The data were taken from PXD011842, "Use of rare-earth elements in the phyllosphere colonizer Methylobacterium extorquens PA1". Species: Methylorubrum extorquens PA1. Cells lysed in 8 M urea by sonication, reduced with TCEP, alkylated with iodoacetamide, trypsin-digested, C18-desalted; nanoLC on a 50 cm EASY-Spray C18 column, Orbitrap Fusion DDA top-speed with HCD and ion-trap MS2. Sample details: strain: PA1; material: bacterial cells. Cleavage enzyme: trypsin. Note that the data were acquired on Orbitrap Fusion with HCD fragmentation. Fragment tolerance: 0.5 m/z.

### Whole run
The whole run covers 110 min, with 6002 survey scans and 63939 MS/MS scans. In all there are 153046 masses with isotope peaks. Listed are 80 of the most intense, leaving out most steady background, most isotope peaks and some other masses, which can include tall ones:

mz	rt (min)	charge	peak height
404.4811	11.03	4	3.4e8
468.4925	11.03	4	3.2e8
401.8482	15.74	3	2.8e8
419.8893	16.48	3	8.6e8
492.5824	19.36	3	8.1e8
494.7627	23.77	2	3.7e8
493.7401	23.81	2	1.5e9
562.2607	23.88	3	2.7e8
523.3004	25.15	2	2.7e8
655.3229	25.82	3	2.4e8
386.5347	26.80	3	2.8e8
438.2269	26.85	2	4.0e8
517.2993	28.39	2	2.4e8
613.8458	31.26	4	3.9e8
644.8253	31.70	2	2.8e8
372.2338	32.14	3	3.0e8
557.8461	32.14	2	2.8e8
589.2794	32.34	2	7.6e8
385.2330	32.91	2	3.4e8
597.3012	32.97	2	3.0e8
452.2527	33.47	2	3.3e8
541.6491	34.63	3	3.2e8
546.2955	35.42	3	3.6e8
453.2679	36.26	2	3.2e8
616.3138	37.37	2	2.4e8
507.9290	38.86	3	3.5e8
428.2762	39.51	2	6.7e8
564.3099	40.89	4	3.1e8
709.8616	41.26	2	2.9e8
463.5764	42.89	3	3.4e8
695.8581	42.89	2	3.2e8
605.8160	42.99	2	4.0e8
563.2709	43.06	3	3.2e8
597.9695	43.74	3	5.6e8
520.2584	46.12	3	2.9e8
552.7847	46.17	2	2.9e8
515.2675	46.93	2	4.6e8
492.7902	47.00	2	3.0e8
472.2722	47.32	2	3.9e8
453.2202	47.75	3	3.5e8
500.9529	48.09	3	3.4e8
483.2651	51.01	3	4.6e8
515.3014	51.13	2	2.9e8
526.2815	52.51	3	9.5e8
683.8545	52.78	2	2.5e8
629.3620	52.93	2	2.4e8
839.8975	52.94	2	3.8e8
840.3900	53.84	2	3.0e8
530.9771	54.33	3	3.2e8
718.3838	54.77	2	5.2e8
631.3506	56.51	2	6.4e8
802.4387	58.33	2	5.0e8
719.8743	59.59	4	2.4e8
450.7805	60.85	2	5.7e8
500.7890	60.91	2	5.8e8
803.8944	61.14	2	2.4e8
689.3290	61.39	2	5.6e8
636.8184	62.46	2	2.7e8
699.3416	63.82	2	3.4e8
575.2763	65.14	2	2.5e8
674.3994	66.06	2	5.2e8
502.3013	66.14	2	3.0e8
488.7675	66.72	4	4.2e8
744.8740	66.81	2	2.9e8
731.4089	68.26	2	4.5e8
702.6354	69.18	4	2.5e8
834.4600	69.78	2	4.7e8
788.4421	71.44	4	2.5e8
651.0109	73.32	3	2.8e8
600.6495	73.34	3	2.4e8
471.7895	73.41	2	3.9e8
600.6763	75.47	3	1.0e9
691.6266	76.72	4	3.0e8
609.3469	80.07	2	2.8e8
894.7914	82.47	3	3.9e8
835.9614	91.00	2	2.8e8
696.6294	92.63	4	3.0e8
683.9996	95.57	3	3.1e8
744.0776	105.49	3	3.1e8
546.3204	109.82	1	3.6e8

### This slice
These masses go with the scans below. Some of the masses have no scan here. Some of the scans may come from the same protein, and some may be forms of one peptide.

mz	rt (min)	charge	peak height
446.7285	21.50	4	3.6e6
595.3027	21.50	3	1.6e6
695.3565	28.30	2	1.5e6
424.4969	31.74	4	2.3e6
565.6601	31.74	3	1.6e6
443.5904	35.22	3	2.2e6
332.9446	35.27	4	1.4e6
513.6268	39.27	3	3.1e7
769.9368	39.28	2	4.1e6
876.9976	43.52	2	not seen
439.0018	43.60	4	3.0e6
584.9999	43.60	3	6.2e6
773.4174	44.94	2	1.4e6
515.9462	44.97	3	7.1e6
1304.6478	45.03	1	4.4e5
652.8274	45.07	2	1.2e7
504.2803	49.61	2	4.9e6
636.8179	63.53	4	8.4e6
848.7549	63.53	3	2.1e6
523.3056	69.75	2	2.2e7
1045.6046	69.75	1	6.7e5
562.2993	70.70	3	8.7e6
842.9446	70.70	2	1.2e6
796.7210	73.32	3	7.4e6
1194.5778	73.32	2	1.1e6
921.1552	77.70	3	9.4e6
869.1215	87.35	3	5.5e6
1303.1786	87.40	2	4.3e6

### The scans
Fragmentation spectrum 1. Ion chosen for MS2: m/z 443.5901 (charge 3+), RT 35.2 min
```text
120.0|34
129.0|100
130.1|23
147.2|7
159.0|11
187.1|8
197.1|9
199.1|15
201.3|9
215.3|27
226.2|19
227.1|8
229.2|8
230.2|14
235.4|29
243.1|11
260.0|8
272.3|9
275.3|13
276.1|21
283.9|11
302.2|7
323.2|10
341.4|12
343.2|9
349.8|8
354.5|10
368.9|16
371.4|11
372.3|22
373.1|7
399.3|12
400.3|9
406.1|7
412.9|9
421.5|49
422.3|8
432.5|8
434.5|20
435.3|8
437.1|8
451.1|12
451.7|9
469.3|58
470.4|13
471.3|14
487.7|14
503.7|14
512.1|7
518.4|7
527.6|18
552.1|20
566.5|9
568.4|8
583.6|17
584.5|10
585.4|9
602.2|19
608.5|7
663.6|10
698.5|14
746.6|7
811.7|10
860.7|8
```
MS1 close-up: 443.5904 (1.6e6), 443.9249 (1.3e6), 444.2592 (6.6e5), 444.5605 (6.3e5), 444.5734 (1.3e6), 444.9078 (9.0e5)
First choice: FKLELDNPPKK (confidence 99%)
Source protein: Transcription termination factor Rho (rho, A0A2N9AUW6, Methylorubrum extorquens)
Fragment assignments: y4 469.3, imm F 120.0, y4++ 235.4, y3 372.3, b2 276.1, y6 698.5, y4 isotope 470.4, y2 275.3, y7 811.7, y6++ 349.8, b4 518.4, y1 147.2, y3 isotope 373.1, b6 746.6

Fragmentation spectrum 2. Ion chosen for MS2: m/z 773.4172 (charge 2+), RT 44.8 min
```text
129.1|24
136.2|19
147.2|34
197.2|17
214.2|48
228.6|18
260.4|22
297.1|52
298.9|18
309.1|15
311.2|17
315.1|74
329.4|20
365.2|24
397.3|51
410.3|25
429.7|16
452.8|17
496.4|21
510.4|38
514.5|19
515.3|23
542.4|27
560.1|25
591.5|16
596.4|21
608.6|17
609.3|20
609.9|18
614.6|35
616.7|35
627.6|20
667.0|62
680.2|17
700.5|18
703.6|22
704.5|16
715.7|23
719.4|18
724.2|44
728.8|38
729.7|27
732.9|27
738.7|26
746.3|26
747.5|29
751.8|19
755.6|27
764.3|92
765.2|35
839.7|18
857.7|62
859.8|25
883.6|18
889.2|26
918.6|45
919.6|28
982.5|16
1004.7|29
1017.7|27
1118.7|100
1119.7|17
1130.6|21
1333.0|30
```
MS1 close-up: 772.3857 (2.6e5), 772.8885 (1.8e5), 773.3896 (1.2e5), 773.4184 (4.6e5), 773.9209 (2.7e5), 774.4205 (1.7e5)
First choice: VNTINFENPEKIK (confidence 99%)
Source protein: Transcription termination factor Rho (rho, A0A2N9AUW6, Methylorubrum extorquens)
Fragment assignments: y9 1118.7, parent-H2O++ 764.3, b3 315.1, y11++ 667.0, y7 857.7, b2 214.2, y12++ 724.2, y6 728.8, y5 614.6, y10++ 616.7, y1 147.2, y11 1333.0, y8 1004.7, b5 542.4, b4-H2O 410.3, y9++ 560.1, y1-H2O 129.1, y6++ 365.2, y2 260.4, a5 514.5, b2-NH3 197.2, y9 isotope 1119.7, y7++ 429.7

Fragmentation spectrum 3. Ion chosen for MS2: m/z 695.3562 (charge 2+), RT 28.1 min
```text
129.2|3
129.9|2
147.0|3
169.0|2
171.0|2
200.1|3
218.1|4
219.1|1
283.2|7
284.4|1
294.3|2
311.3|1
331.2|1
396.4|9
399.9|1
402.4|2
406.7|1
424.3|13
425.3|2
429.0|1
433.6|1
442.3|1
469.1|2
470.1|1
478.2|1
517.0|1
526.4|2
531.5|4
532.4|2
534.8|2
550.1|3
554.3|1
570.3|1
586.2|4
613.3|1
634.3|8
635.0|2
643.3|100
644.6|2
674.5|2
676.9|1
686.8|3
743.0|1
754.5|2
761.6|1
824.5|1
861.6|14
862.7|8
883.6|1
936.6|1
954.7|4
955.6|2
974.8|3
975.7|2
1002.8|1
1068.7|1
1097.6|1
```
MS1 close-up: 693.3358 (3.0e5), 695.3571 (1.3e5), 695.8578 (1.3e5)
First choice: not identified

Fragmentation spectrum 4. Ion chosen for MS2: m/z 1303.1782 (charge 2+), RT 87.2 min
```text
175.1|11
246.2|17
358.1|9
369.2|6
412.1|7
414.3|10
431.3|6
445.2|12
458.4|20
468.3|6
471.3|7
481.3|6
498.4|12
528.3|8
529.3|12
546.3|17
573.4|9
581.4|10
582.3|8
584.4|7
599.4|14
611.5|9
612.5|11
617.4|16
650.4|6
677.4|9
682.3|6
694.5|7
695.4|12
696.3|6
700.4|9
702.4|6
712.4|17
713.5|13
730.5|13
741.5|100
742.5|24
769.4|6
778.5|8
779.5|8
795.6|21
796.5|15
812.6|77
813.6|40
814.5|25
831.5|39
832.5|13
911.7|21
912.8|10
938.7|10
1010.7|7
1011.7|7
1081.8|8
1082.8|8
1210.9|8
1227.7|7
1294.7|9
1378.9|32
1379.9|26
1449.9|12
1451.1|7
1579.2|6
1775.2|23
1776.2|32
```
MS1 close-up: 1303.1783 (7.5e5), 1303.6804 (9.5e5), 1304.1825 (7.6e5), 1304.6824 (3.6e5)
First choice: TSQNDALTPVEAPAEAVVAPADLVAR (confidence 99%)
Source protein: Transcription termination factor Rho (rho, A0A2N9AUW6, Methylorubrum extorquens)
Fragment assignments: y7 741.5, y8 812.6, y8 isotope 813.6, b8 831.5, y14 1378.9, b18-H2O 1776.2, y14 isotope 1379.9, y7 isotope 742.5, y18 1775.2, y9 911.7, y8-NH3 795.6, y4 458.4, b5 546.3, b7-H2O 712.4, y2 246.2, b6 617.4, b6-H2O 599.4, b8 isotope 832.5, b7 730.5, b5-NH3 529.3, y15 1449.9, y1 175.1, b4-NH3 414.3, y19++ 938.7, y9 isotope 912.8, y5 573.4, y11 1081.8, y12 1210.9, b5-H2O 528.3, y15 isotope 1451.1, b12 1227.7, b4 431.3, a7 702.4

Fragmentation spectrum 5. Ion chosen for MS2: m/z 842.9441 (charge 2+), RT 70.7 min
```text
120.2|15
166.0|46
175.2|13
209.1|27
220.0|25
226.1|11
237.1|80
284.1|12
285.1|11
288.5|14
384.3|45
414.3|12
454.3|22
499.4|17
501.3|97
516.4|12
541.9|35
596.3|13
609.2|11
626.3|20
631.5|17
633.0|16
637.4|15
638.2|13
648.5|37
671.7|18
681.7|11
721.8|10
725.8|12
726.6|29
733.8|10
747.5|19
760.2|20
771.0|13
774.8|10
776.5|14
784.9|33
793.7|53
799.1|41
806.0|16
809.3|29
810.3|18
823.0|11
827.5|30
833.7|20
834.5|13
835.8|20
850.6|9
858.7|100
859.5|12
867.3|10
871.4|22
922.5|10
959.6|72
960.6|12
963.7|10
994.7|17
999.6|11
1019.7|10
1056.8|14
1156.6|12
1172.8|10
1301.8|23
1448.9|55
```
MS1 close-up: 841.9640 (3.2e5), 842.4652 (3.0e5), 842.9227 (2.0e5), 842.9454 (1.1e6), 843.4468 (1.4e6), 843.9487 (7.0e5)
First choice: VHFDNLTPLFPTQR (confidence 99%)
Source protein: Transcription termination factor Rho (rho, A0A2N9AUW6, Methylorubrum extorquens)
Fragment assignments: y7 858.7, y4 501.3, b2 237.1, y8 959.6, y12 1448.9, y13++ 793.7, b3 384.3, y5 648.5, b7 827.5, b6 726.6, a2 209.1, y11 1301.8, y5-NH3 631.5, b4 499.4, imm F 120.2, b5-NH3 596.3, y1 175.2, y7 isotope 859.5, b7++ 414.3, y8 isotope 960.6, b9-H2O 1019.7

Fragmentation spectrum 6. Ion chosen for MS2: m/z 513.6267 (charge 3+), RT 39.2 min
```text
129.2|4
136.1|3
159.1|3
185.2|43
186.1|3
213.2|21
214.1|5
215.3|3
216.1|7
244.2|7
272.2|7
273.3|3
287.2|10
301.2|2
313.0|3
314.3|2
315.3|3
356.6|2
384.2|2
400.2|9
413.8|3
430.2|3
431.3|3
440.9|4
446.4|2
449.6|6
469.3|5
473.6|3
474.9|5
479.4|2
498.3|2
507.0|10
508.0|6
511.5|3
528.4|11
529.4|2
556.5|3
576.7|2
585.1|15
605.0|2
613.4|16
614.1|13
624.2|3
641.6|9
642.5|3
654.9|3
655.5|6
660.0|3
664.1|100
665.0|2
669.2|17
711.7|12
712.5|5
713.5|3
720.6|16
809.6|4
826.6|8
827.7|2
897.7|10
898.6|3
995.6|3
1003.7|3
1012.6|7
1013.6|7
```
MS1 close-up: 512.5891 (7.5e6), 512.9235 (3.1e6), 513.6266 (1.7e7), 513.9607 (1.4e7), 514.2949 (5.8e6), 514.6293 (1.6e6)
First choice: VLTGGVDANALQRPK (confidence 99%)
Source protein: Transcription termination factor Rho (rho, A0A2N9AUW6, Methylorubrum extorquens)
Fragment assignments: y13++ 664.1, a2 185.2, b2 213.2, y14++ 720.6, y12++ 613.4, y11++ 585.1, y14-H2O++ 711.7, y4 528.4, y8 897.7, y9++ 507.0, y5 641.6, y3 400.2, y7 826.6, y9 1012.6, y2 244.2, y1-H2O 129.2, y10++ 556.5, y7++ 413.8, y9-NH3 995.6, y7 isotope 827.7, b3 314.3, y4 isotope 529.4

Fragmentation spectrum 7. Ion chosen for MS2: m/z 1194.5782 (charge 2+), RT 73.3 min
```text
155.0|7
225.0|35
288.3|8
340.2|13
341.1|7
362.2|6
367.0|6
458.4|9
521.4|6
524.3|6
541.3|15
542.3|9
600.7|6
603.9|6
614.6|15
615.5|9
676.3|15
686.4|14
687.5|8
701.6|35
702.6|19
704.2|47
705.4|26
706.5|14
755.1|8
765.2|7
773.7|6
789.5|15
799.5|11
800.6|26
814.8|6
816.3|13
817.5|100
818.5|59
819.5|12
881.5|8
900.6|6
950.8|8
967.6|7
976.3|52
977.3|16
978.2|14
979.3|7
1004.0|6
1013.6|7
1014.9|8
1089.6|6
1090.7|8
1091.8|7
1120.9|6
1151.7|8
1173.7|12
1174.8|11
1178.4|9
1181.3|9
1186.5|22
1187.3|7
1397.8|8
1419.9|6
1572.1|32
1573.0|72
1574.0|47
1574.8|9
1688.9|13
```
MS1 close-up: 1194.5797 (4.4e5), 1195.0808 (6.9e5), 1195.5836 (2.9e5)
First choice: SHDSNYLPGPDDIYISPTQIR (confidence 99%)
Source protein: Transcription termination factor Rho (rho, A0A2N9AUW6, Methylorubrum extorquens)
Fragment assignments: b7 817.5, b7 isotope 818.5, b6 704.2, y6 701.6, b2 225.0, y14 1572.1, b7-NH3 800.6, b6 isotope 705.4, parent-NH3++ 1186.5, y6 isotope 702.6, a7 789.5, b5 541.3, y5 614.6, a6 676.3, b6-H2O 686.4, b3 340.2, b7-H2O 799.5, y9 1090.7, y2 288.3, y9 isotope 1091.8, y7 814.8, b5-NH3 524.3

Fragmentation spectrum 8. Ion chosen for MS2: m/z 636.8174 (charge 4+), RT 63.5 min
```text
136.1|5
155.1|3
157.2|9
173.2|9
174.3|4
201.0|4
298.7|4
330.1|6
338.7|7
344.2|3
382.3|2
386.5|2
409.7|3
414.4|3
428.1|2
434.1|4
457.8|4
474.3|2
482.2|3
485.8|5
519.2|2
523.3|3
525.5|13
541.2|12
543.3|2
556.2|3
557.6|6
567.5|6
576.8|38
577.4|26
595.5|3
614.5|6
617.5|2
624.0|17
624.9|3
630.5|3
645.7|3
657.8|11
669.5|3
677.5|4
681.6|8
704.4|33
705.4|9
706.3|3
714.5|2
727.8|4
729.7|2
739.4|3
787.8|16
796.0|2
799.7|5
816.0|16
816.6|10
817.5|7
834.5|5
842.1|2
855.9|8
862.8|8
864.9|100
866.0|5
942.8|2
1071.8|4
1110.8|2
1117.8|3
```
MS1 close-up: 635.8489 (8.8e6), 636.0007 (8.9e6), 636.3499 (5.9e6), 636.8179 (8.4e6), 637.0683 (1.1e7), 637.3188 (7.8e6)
First choice: SHDSNYLPGPDDIYISPTQIRR (confidence 90%)
Source protein: Transcription termination factor Rho (rho, A0A2N9AUW6, Methylorubrum extorquens)
Fragment assignments: y15++ 864.9, y15+++ 576.8, b6 704.4, y10++ 624.0, y13++ 787.8, y14++ 816.0, y13+++ 525.5, b5 541.2, b6 isotope 705.4, y1-H2O 157.2, y11++ 681.6, imm Y 136.1, b5-H2O 523.3

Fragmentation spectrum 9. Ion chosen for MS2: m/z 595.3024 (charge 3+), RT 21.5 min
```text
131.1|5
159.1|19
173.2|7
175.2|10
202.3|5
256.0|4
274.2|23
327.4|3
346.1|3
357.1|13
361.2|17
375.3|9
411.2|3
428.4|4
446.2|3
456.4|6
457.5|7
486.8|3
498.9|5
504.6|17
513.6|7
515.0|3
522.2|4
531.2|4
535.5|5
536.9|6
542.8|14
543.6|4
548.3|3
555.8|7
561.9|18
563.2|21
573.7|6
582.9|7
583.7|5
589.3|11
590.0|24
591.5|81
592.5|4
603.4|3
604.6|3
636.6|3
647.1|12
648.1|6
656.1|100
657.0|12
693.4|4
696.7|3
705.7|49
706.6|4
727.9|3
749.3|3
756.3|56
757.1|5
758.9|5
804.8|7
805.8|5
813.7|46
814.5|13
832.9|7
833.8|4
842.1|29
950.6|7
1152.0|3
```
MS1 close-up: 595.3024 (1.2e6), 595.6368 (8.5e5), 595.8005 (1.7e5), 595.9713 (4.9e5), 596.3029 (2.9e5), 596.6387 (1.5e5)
First choice: TGDTVEGPIRGPKDGER (confidence 99%)
Source protein: Transcription termination factor Rho (rho, A0A2N9AUW6, Methylorubrum extorquens)
Fragment assignments: y12++ 656.1, y11++ 591.5, y14++ 756.3, y13++ 705.7, y15++ 813.7, y16++ 842.1, b3 274.2, y10++ 563.2, b2 159.1, y16+++ 561.9, y3 361.2, b4-H2O 357.1, y12-H2O++ 647.1, parent-H2O+++ 589.3, y1 175.2, b4 375.3, a2 131.1, b6 603.4

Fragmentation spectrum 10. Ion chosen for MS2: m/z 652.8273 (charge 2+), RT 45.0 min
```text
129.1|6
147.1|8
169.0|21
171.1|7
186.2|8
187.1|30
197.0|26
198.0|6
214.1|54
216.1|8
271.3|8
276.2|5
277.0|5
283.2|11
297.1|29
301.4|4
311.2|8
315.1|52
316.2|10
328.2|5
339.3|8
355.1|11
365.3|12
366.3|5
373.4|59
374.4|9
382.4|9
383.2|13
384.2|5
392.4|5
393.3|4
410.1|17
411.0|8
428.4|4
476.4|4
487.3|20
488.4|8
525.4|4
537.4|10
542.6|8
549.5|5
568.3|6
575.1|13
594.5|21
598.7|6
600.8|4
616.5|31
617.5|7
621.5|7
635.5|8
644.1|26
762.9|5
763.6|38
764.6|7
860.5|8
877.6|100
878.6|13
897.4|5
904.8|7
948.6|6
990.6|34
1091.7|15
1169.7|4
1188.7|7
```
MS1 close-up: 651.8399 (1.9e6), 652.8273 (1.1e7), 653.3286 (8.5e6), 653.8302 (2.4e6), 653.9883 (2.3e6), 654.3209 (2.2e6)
Compared with scan 2, this peptide measures about 241.18 Da lighter. Shared peaks include scan 2's b2, b3 and y1. Moved by the same mass: that scan's y5 to 373.4 (y3 here), y6 to 487.3 (y4 here), y7 to 616.5 (y5 here), y8 to 763.6 (y6 here), y9 to 877.6 (y7 here).
First choice: VNTINFENPEK (confidence 99%)
Source protein: Transcription termination factor Rho (rho, A0A2N9AUW6, Methylorubrum extorquens)
Fragment assignments: y7 877.6, y3 373.4, b2 214.1, b3 315.1, y6 763.6, y8 990.6, y5 616.5, parent-H2O++ 644.1, y10-H2O++ 594.5, y4 487.3, y9 1091.7, y7 isotope 878.6, y9-H2O++ 537.4, y3 isotope 374.4, y6++ 382.4, y4 isotope 488.4, a2 186.2, y7-NH3 860.5, y1 147.1, y6 isotope 764.6, y10-NH3 1188.7, y5 isotope 617.5, y2 276.2, b5-NH3 525.4, b4 428.4

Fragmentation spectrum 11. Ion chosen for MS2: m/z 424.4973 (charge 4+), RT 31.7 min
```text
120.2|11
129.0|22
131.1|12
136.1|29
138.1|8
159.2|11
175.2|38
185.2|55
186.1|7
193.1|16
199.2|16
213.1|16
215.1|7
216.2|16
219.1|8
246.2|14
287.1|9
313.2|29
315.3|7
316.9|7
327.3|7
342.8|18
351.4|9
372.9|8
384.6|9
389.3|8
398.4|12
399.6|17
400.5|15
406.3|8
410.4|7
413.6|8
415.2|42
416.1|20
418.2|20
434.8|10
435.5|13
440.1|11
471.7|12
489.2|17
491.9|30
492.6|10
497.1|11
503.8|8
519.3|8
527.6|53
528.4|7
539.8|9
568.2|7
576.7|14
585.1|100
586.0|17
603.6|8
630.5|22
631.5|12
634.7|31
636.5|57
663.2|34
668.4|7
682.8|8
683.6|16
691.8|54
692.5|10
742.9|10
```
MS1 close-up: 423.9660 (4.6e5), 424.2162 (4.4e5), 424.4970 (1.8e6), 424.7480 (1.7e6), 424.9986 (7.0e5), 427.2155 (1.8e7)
Compared with scan 6, this peptide measures about 156.10 Da heavier. Recurring here: scan 6's b2. Shifted by that mass, divided by the ion's charge: scan 6's y7++ to 491.9 (y8++ here), y9++ to 585.1 (y10++ here), y10++ to 634.7 (y11++ here), y11++ to 663.2 (y12++ here), y12++ to 691.8 (y13++ here).
First choice: VLTGGVDANALQRPKR (confidence 99%)
Source protein: Transcription termination factor Rho (rho, A0A2N9AUW6, Methylorubrum extorquens)
Fragment assignments: y10++ 585.1, a2 185.2, y13++ 691.8, y9++ 527.6, y1 175.2, y12++ 663.2, y11++ 634.7, y8++ 491.9, b2 213.1, b5-H2O 410.4

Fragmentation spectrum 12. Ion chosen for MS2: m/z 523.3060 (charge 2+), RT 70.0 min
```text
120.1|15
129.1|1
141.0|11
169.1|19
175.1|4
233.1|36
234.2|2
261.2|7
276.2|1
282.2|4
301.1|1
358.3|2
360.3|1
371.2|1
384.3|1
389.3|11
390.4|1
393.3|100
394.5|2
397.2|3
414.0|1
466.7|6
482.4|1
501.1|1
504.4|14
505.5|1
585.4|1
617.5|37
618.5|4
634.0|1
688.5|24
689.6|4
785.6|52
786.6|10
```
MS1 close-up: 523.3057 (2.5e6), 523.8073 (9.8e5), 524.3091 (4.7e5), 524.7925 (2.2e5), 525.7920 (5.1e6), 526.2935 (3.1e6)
First choice: IFPAIDITR (confidence 99%)
Source protein: Transcription termination factor Rho (rho, A0A2N9AUW6, Methylorubrum extorquens)
Fragment assignments: y7++ 393.3, y7 785.6, y5 617.5, a2 233.1, y6 688.5, imm F 120.1, y4 504.4, y3 389.3, y7 isotope 786.6, b2 261.2, y8++ 466.7, y5 isotope 618.5, y6 isotope 689.6, y1 175.1, y2 276.2, y4 isotope 505.5, y3 isotope 390.4

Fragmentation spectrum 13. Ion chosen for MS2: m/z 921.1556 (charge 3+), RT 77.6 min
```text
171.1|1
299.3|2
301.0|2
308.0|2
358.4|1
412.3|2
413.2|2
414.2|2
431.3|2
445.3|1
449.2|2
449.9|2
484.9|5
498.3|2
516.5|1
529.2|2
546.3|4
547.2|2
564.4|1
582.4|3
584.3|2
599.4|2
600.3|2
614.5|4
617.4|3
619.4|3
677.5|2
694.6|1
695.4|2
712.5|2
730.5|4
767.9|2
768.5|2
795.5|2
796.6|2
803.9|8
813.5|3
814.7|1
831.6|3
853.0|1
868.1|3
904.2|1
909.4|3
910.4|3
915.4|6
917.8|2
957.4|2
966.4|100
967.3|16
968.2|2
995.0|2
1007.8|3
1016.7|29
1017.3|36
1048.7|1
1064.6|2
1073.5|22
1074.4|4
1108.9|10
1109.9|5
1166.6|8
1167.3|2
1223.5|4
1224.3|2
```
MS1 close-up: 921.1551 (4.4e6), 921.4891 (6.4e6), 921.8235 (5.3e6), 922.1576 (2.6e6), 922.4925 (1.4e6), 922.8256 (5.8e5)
Against scan 4, the neutral mass is about 156.10 Da heavier. Shared peaks include scan 4's b4, b5, b6, b7 and b8. Moved by the same mass, divided by the ion's charge: that scan's y4 to 614.5 (y5 here), y19++ to 1016.7 (y20++ here).
First choice: TSQNDALTPVEAPAEAVVAPADLVARR (confidence 99%)
Source protein: Transcription termination factor Rho (rho, A0A2N9AUW6, Methylorubrum extorquens)
Fragment assignments: y19++ 966.4, b21++ 1017.3, y20++ 1016.7, y21++ 1073.5, y22++ 1108.9, y16++ 803.9, y9++ 484.9, b5 546.3, y5 614.5, y24++ 1223.5, b7 730.5, b8-H2O 813.5, y20-H2O++ 1007.8, y12++ 619.4, b8 831.6, b6 617.4, y17++ 868.1, b4 431.3, y15++ 767.9, b6-H2O 599.4, b5-NH3 529.2, b4-H2O 413.2, b5 isotope 547.2, b8-H2O isotope 814.7

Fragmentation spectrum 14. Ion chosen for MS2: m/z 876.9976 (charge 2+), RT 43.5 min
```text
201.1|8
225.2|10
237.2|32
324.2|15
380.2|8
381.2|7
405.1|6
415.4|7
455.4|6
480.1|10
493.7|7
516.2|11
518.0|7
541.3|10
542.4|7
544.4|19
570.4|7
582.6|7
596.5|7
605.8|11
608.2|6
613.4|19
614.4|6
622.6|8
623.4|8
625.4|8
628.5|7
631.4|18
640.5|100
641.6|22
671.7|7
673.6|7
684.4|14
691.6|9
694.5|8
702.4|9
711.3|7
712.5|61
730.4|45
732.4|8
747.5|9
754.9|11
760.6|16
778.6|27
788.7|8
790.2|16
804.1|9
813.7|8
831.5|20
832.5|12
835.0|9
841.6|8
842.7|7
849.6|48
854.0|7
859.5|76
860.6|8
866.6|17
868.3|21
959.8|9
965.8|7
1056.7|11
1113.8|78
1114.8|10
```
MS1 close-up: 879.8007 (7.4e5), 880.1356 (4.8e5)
First choice: SGTRKEELLVPPDALK (confidence 90%)
Source protein: Transcription termination factor Rho (rho, A0A2N9AUW6, Methylorubrum extorquens)
Fragment assignments: y6 640.5, b10 1113.8, y6 isotope 641.6, parent-H2O++ 868.3, a6 631.4, b11++ 605.8, b10 isotope 1114.8, b14++ 747.5, b15++ 804.1, y6-NH3 623.4, y9 965.8

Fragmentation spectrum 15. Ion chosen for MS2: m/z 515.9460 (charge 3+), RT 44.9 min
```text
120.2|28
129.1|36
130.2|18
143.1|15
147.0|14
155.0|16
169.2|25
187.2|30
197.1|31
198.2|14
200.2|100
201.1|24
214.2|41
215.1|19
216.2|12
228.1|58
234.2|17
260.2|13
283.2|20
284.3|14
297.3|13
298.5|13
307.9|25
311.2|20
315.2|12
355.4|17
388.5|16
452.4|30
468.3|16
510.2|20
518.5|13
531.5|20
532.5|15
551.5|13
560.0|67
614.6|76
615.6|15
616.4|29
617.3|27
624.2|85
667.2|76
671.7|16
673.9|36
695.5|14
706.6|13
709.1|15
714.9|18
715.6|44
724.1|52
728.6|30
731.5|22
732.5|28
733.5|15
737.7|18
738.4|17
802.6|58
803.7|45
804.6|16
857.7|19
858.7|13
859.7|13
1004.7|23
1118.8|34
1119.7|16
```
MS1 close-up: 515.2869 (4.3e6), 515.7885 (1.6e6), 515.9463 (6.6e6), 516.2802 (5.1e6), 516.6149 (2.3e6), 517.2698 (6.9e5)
The same neutral mass as scan 2, at another charge and at about the same time. Recurring here: scan 2's y6, y7, y8, y9, y9++, y10++, y11++ and y12++.
First choice: VNTINFENPEKIK (confidence 99%)
Source protein: Transcription termination factor Rho (rho, A0A2N9AUW6, Methylorubrum extorquens)
Fragment assignments: y11++ 667.2, y5 614.6, y9++ 560.0, y12++ 724.1, b2 214.2, y9 1118.8, y6 728.6, y10++ 616.4, imm F 120.2, y5++ 307.9, y8 1004.7, parent-H2O+++ 510.2, y7 857.7, y3 388.5, y9 isotope 1119.7, y5 isotope 615.6, b3-H2O 297.3, y7 isotope 858.7, y2 260.2, b3 315.2

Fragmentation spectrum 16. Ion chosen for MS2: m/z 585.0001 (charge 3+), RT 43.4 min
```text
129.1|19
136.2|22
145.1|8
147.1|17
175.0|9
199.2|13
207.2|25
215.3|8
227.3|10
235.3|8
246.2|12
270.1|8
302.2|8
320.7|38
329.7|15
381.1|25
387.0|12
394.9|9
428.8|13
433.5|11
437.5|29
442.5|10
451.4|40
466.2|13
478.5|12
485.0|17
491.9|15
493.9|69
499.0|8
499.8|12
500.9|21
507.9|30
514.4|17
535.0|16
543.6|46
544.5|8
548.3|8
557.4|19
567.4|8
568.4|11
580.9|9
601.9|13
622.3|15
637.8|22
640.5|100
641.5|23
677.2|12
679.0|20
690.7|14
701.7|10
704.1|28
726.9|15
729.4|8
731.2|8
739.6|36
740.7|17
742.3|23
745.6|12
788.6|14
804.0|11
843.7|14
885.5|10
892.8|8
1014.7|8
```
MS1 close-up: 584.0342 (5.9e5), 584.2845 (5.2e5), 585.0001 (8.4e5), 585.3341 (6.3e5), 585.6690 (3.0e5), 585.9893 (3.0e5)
First choice: SGTRKEELLVPPDALK (confidence 99%)
Source protein: Transcription termination factor Rho (rho, A0A2N9AUW6, Methylorubrum extorquens)
Fragment assignments: y6 640.5, y5 543.6, b8++ 451.4, y7 739.6, b9++ 507.9, y6 isotope 641.5, b10++ 557.4, y1 147.1, y7 isotope 740.7, b7 788.6, b3 246.2, b15++ 804.0, b8-H2O++ 442.5, b7++ 394.9, b9 1014.7, b9-H2O++ or b14+++ 499.0, b2 145.1, y5 isotope 544.5

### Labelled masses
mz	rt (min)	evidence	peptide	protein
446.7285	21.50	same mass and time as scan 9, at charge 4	TGDTVEGPIRGPKDGER	rho
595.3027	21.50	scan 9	TGDTVEGPIRGPKDGER	rho
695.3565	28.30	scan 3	not assigned	-
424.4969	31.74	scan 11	VLTGGVDANALQRPKR	rho
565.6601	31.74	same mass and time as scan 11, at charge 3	VLTGGVDANALQRPKR	rho
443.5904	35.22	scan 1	FKLELDNPPKK	rho
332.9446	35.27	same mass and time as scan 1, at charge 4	FKLELDNPPKK	rho
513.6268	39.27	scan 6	VLTGGVDANALQRPK	rho
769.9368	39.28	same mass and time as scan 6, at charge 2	VLTGGVDANALQRPK	rho
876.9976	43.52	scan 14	SGTRKEELLVPPDALK	rho
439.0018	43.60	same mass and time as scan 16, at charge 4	SGTRKEELLVPPDALK	rho
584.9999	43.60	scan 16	SGTRKEELLVPPDALK	rho
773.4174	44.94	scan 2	VNTINFENPEKIK	rho
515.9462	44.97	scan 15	VNTINFENPEKIK	rho
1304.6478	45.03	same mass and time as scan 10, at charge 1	VNTINFENPEK	rho
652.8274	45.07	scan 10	VNTINFENPEK	rho
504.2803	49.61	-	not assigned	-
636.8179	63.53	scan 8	SHDSNYLPGPDDIYISPTQIRR	rho
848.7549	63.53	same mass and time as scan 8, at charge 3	SHDSNYLPGPDDIYISPTQIRR	rho
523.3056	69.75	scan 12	IFPAIDITR	rho
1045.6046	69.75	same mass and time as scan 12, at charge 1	IFPAIDITR	rho
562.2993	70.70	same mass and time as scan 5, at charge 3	VHFDNLTPLFPTQR	rho
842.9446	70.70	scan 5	VHFDNLTPLFPTQR	rho
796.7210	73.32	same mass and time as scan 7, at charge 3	SHDSNYLPGPDDIYISPTQIR	rho
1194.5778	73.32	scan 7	SHDSNYLPGPDDIYISPTQIR	rho
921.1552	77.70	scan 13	TSQNDALTPVEAPAEAVVAPADLVARR	rho
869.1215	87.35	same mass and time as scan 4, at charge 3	TSQNDALTPVEAPAEAVVAPADLVAR	rho
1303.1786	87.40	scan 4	TSQNDALTPVEAPAEAVVAPADLVAR	rho

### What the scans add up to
- Scans 1, 2, 4, 5, 6, 7, 8, 9, 10, 11, 12, 13, 14, 15 and 16: 13 peptides of Transcription termination factor Rho (rho, A0A2N9AUW6, Methylorubrum extorquens). These scans cover residues 42-68, 136-157, 162-178, 185-197, 200-224, 353-368 and 423-447 of its 487 residues.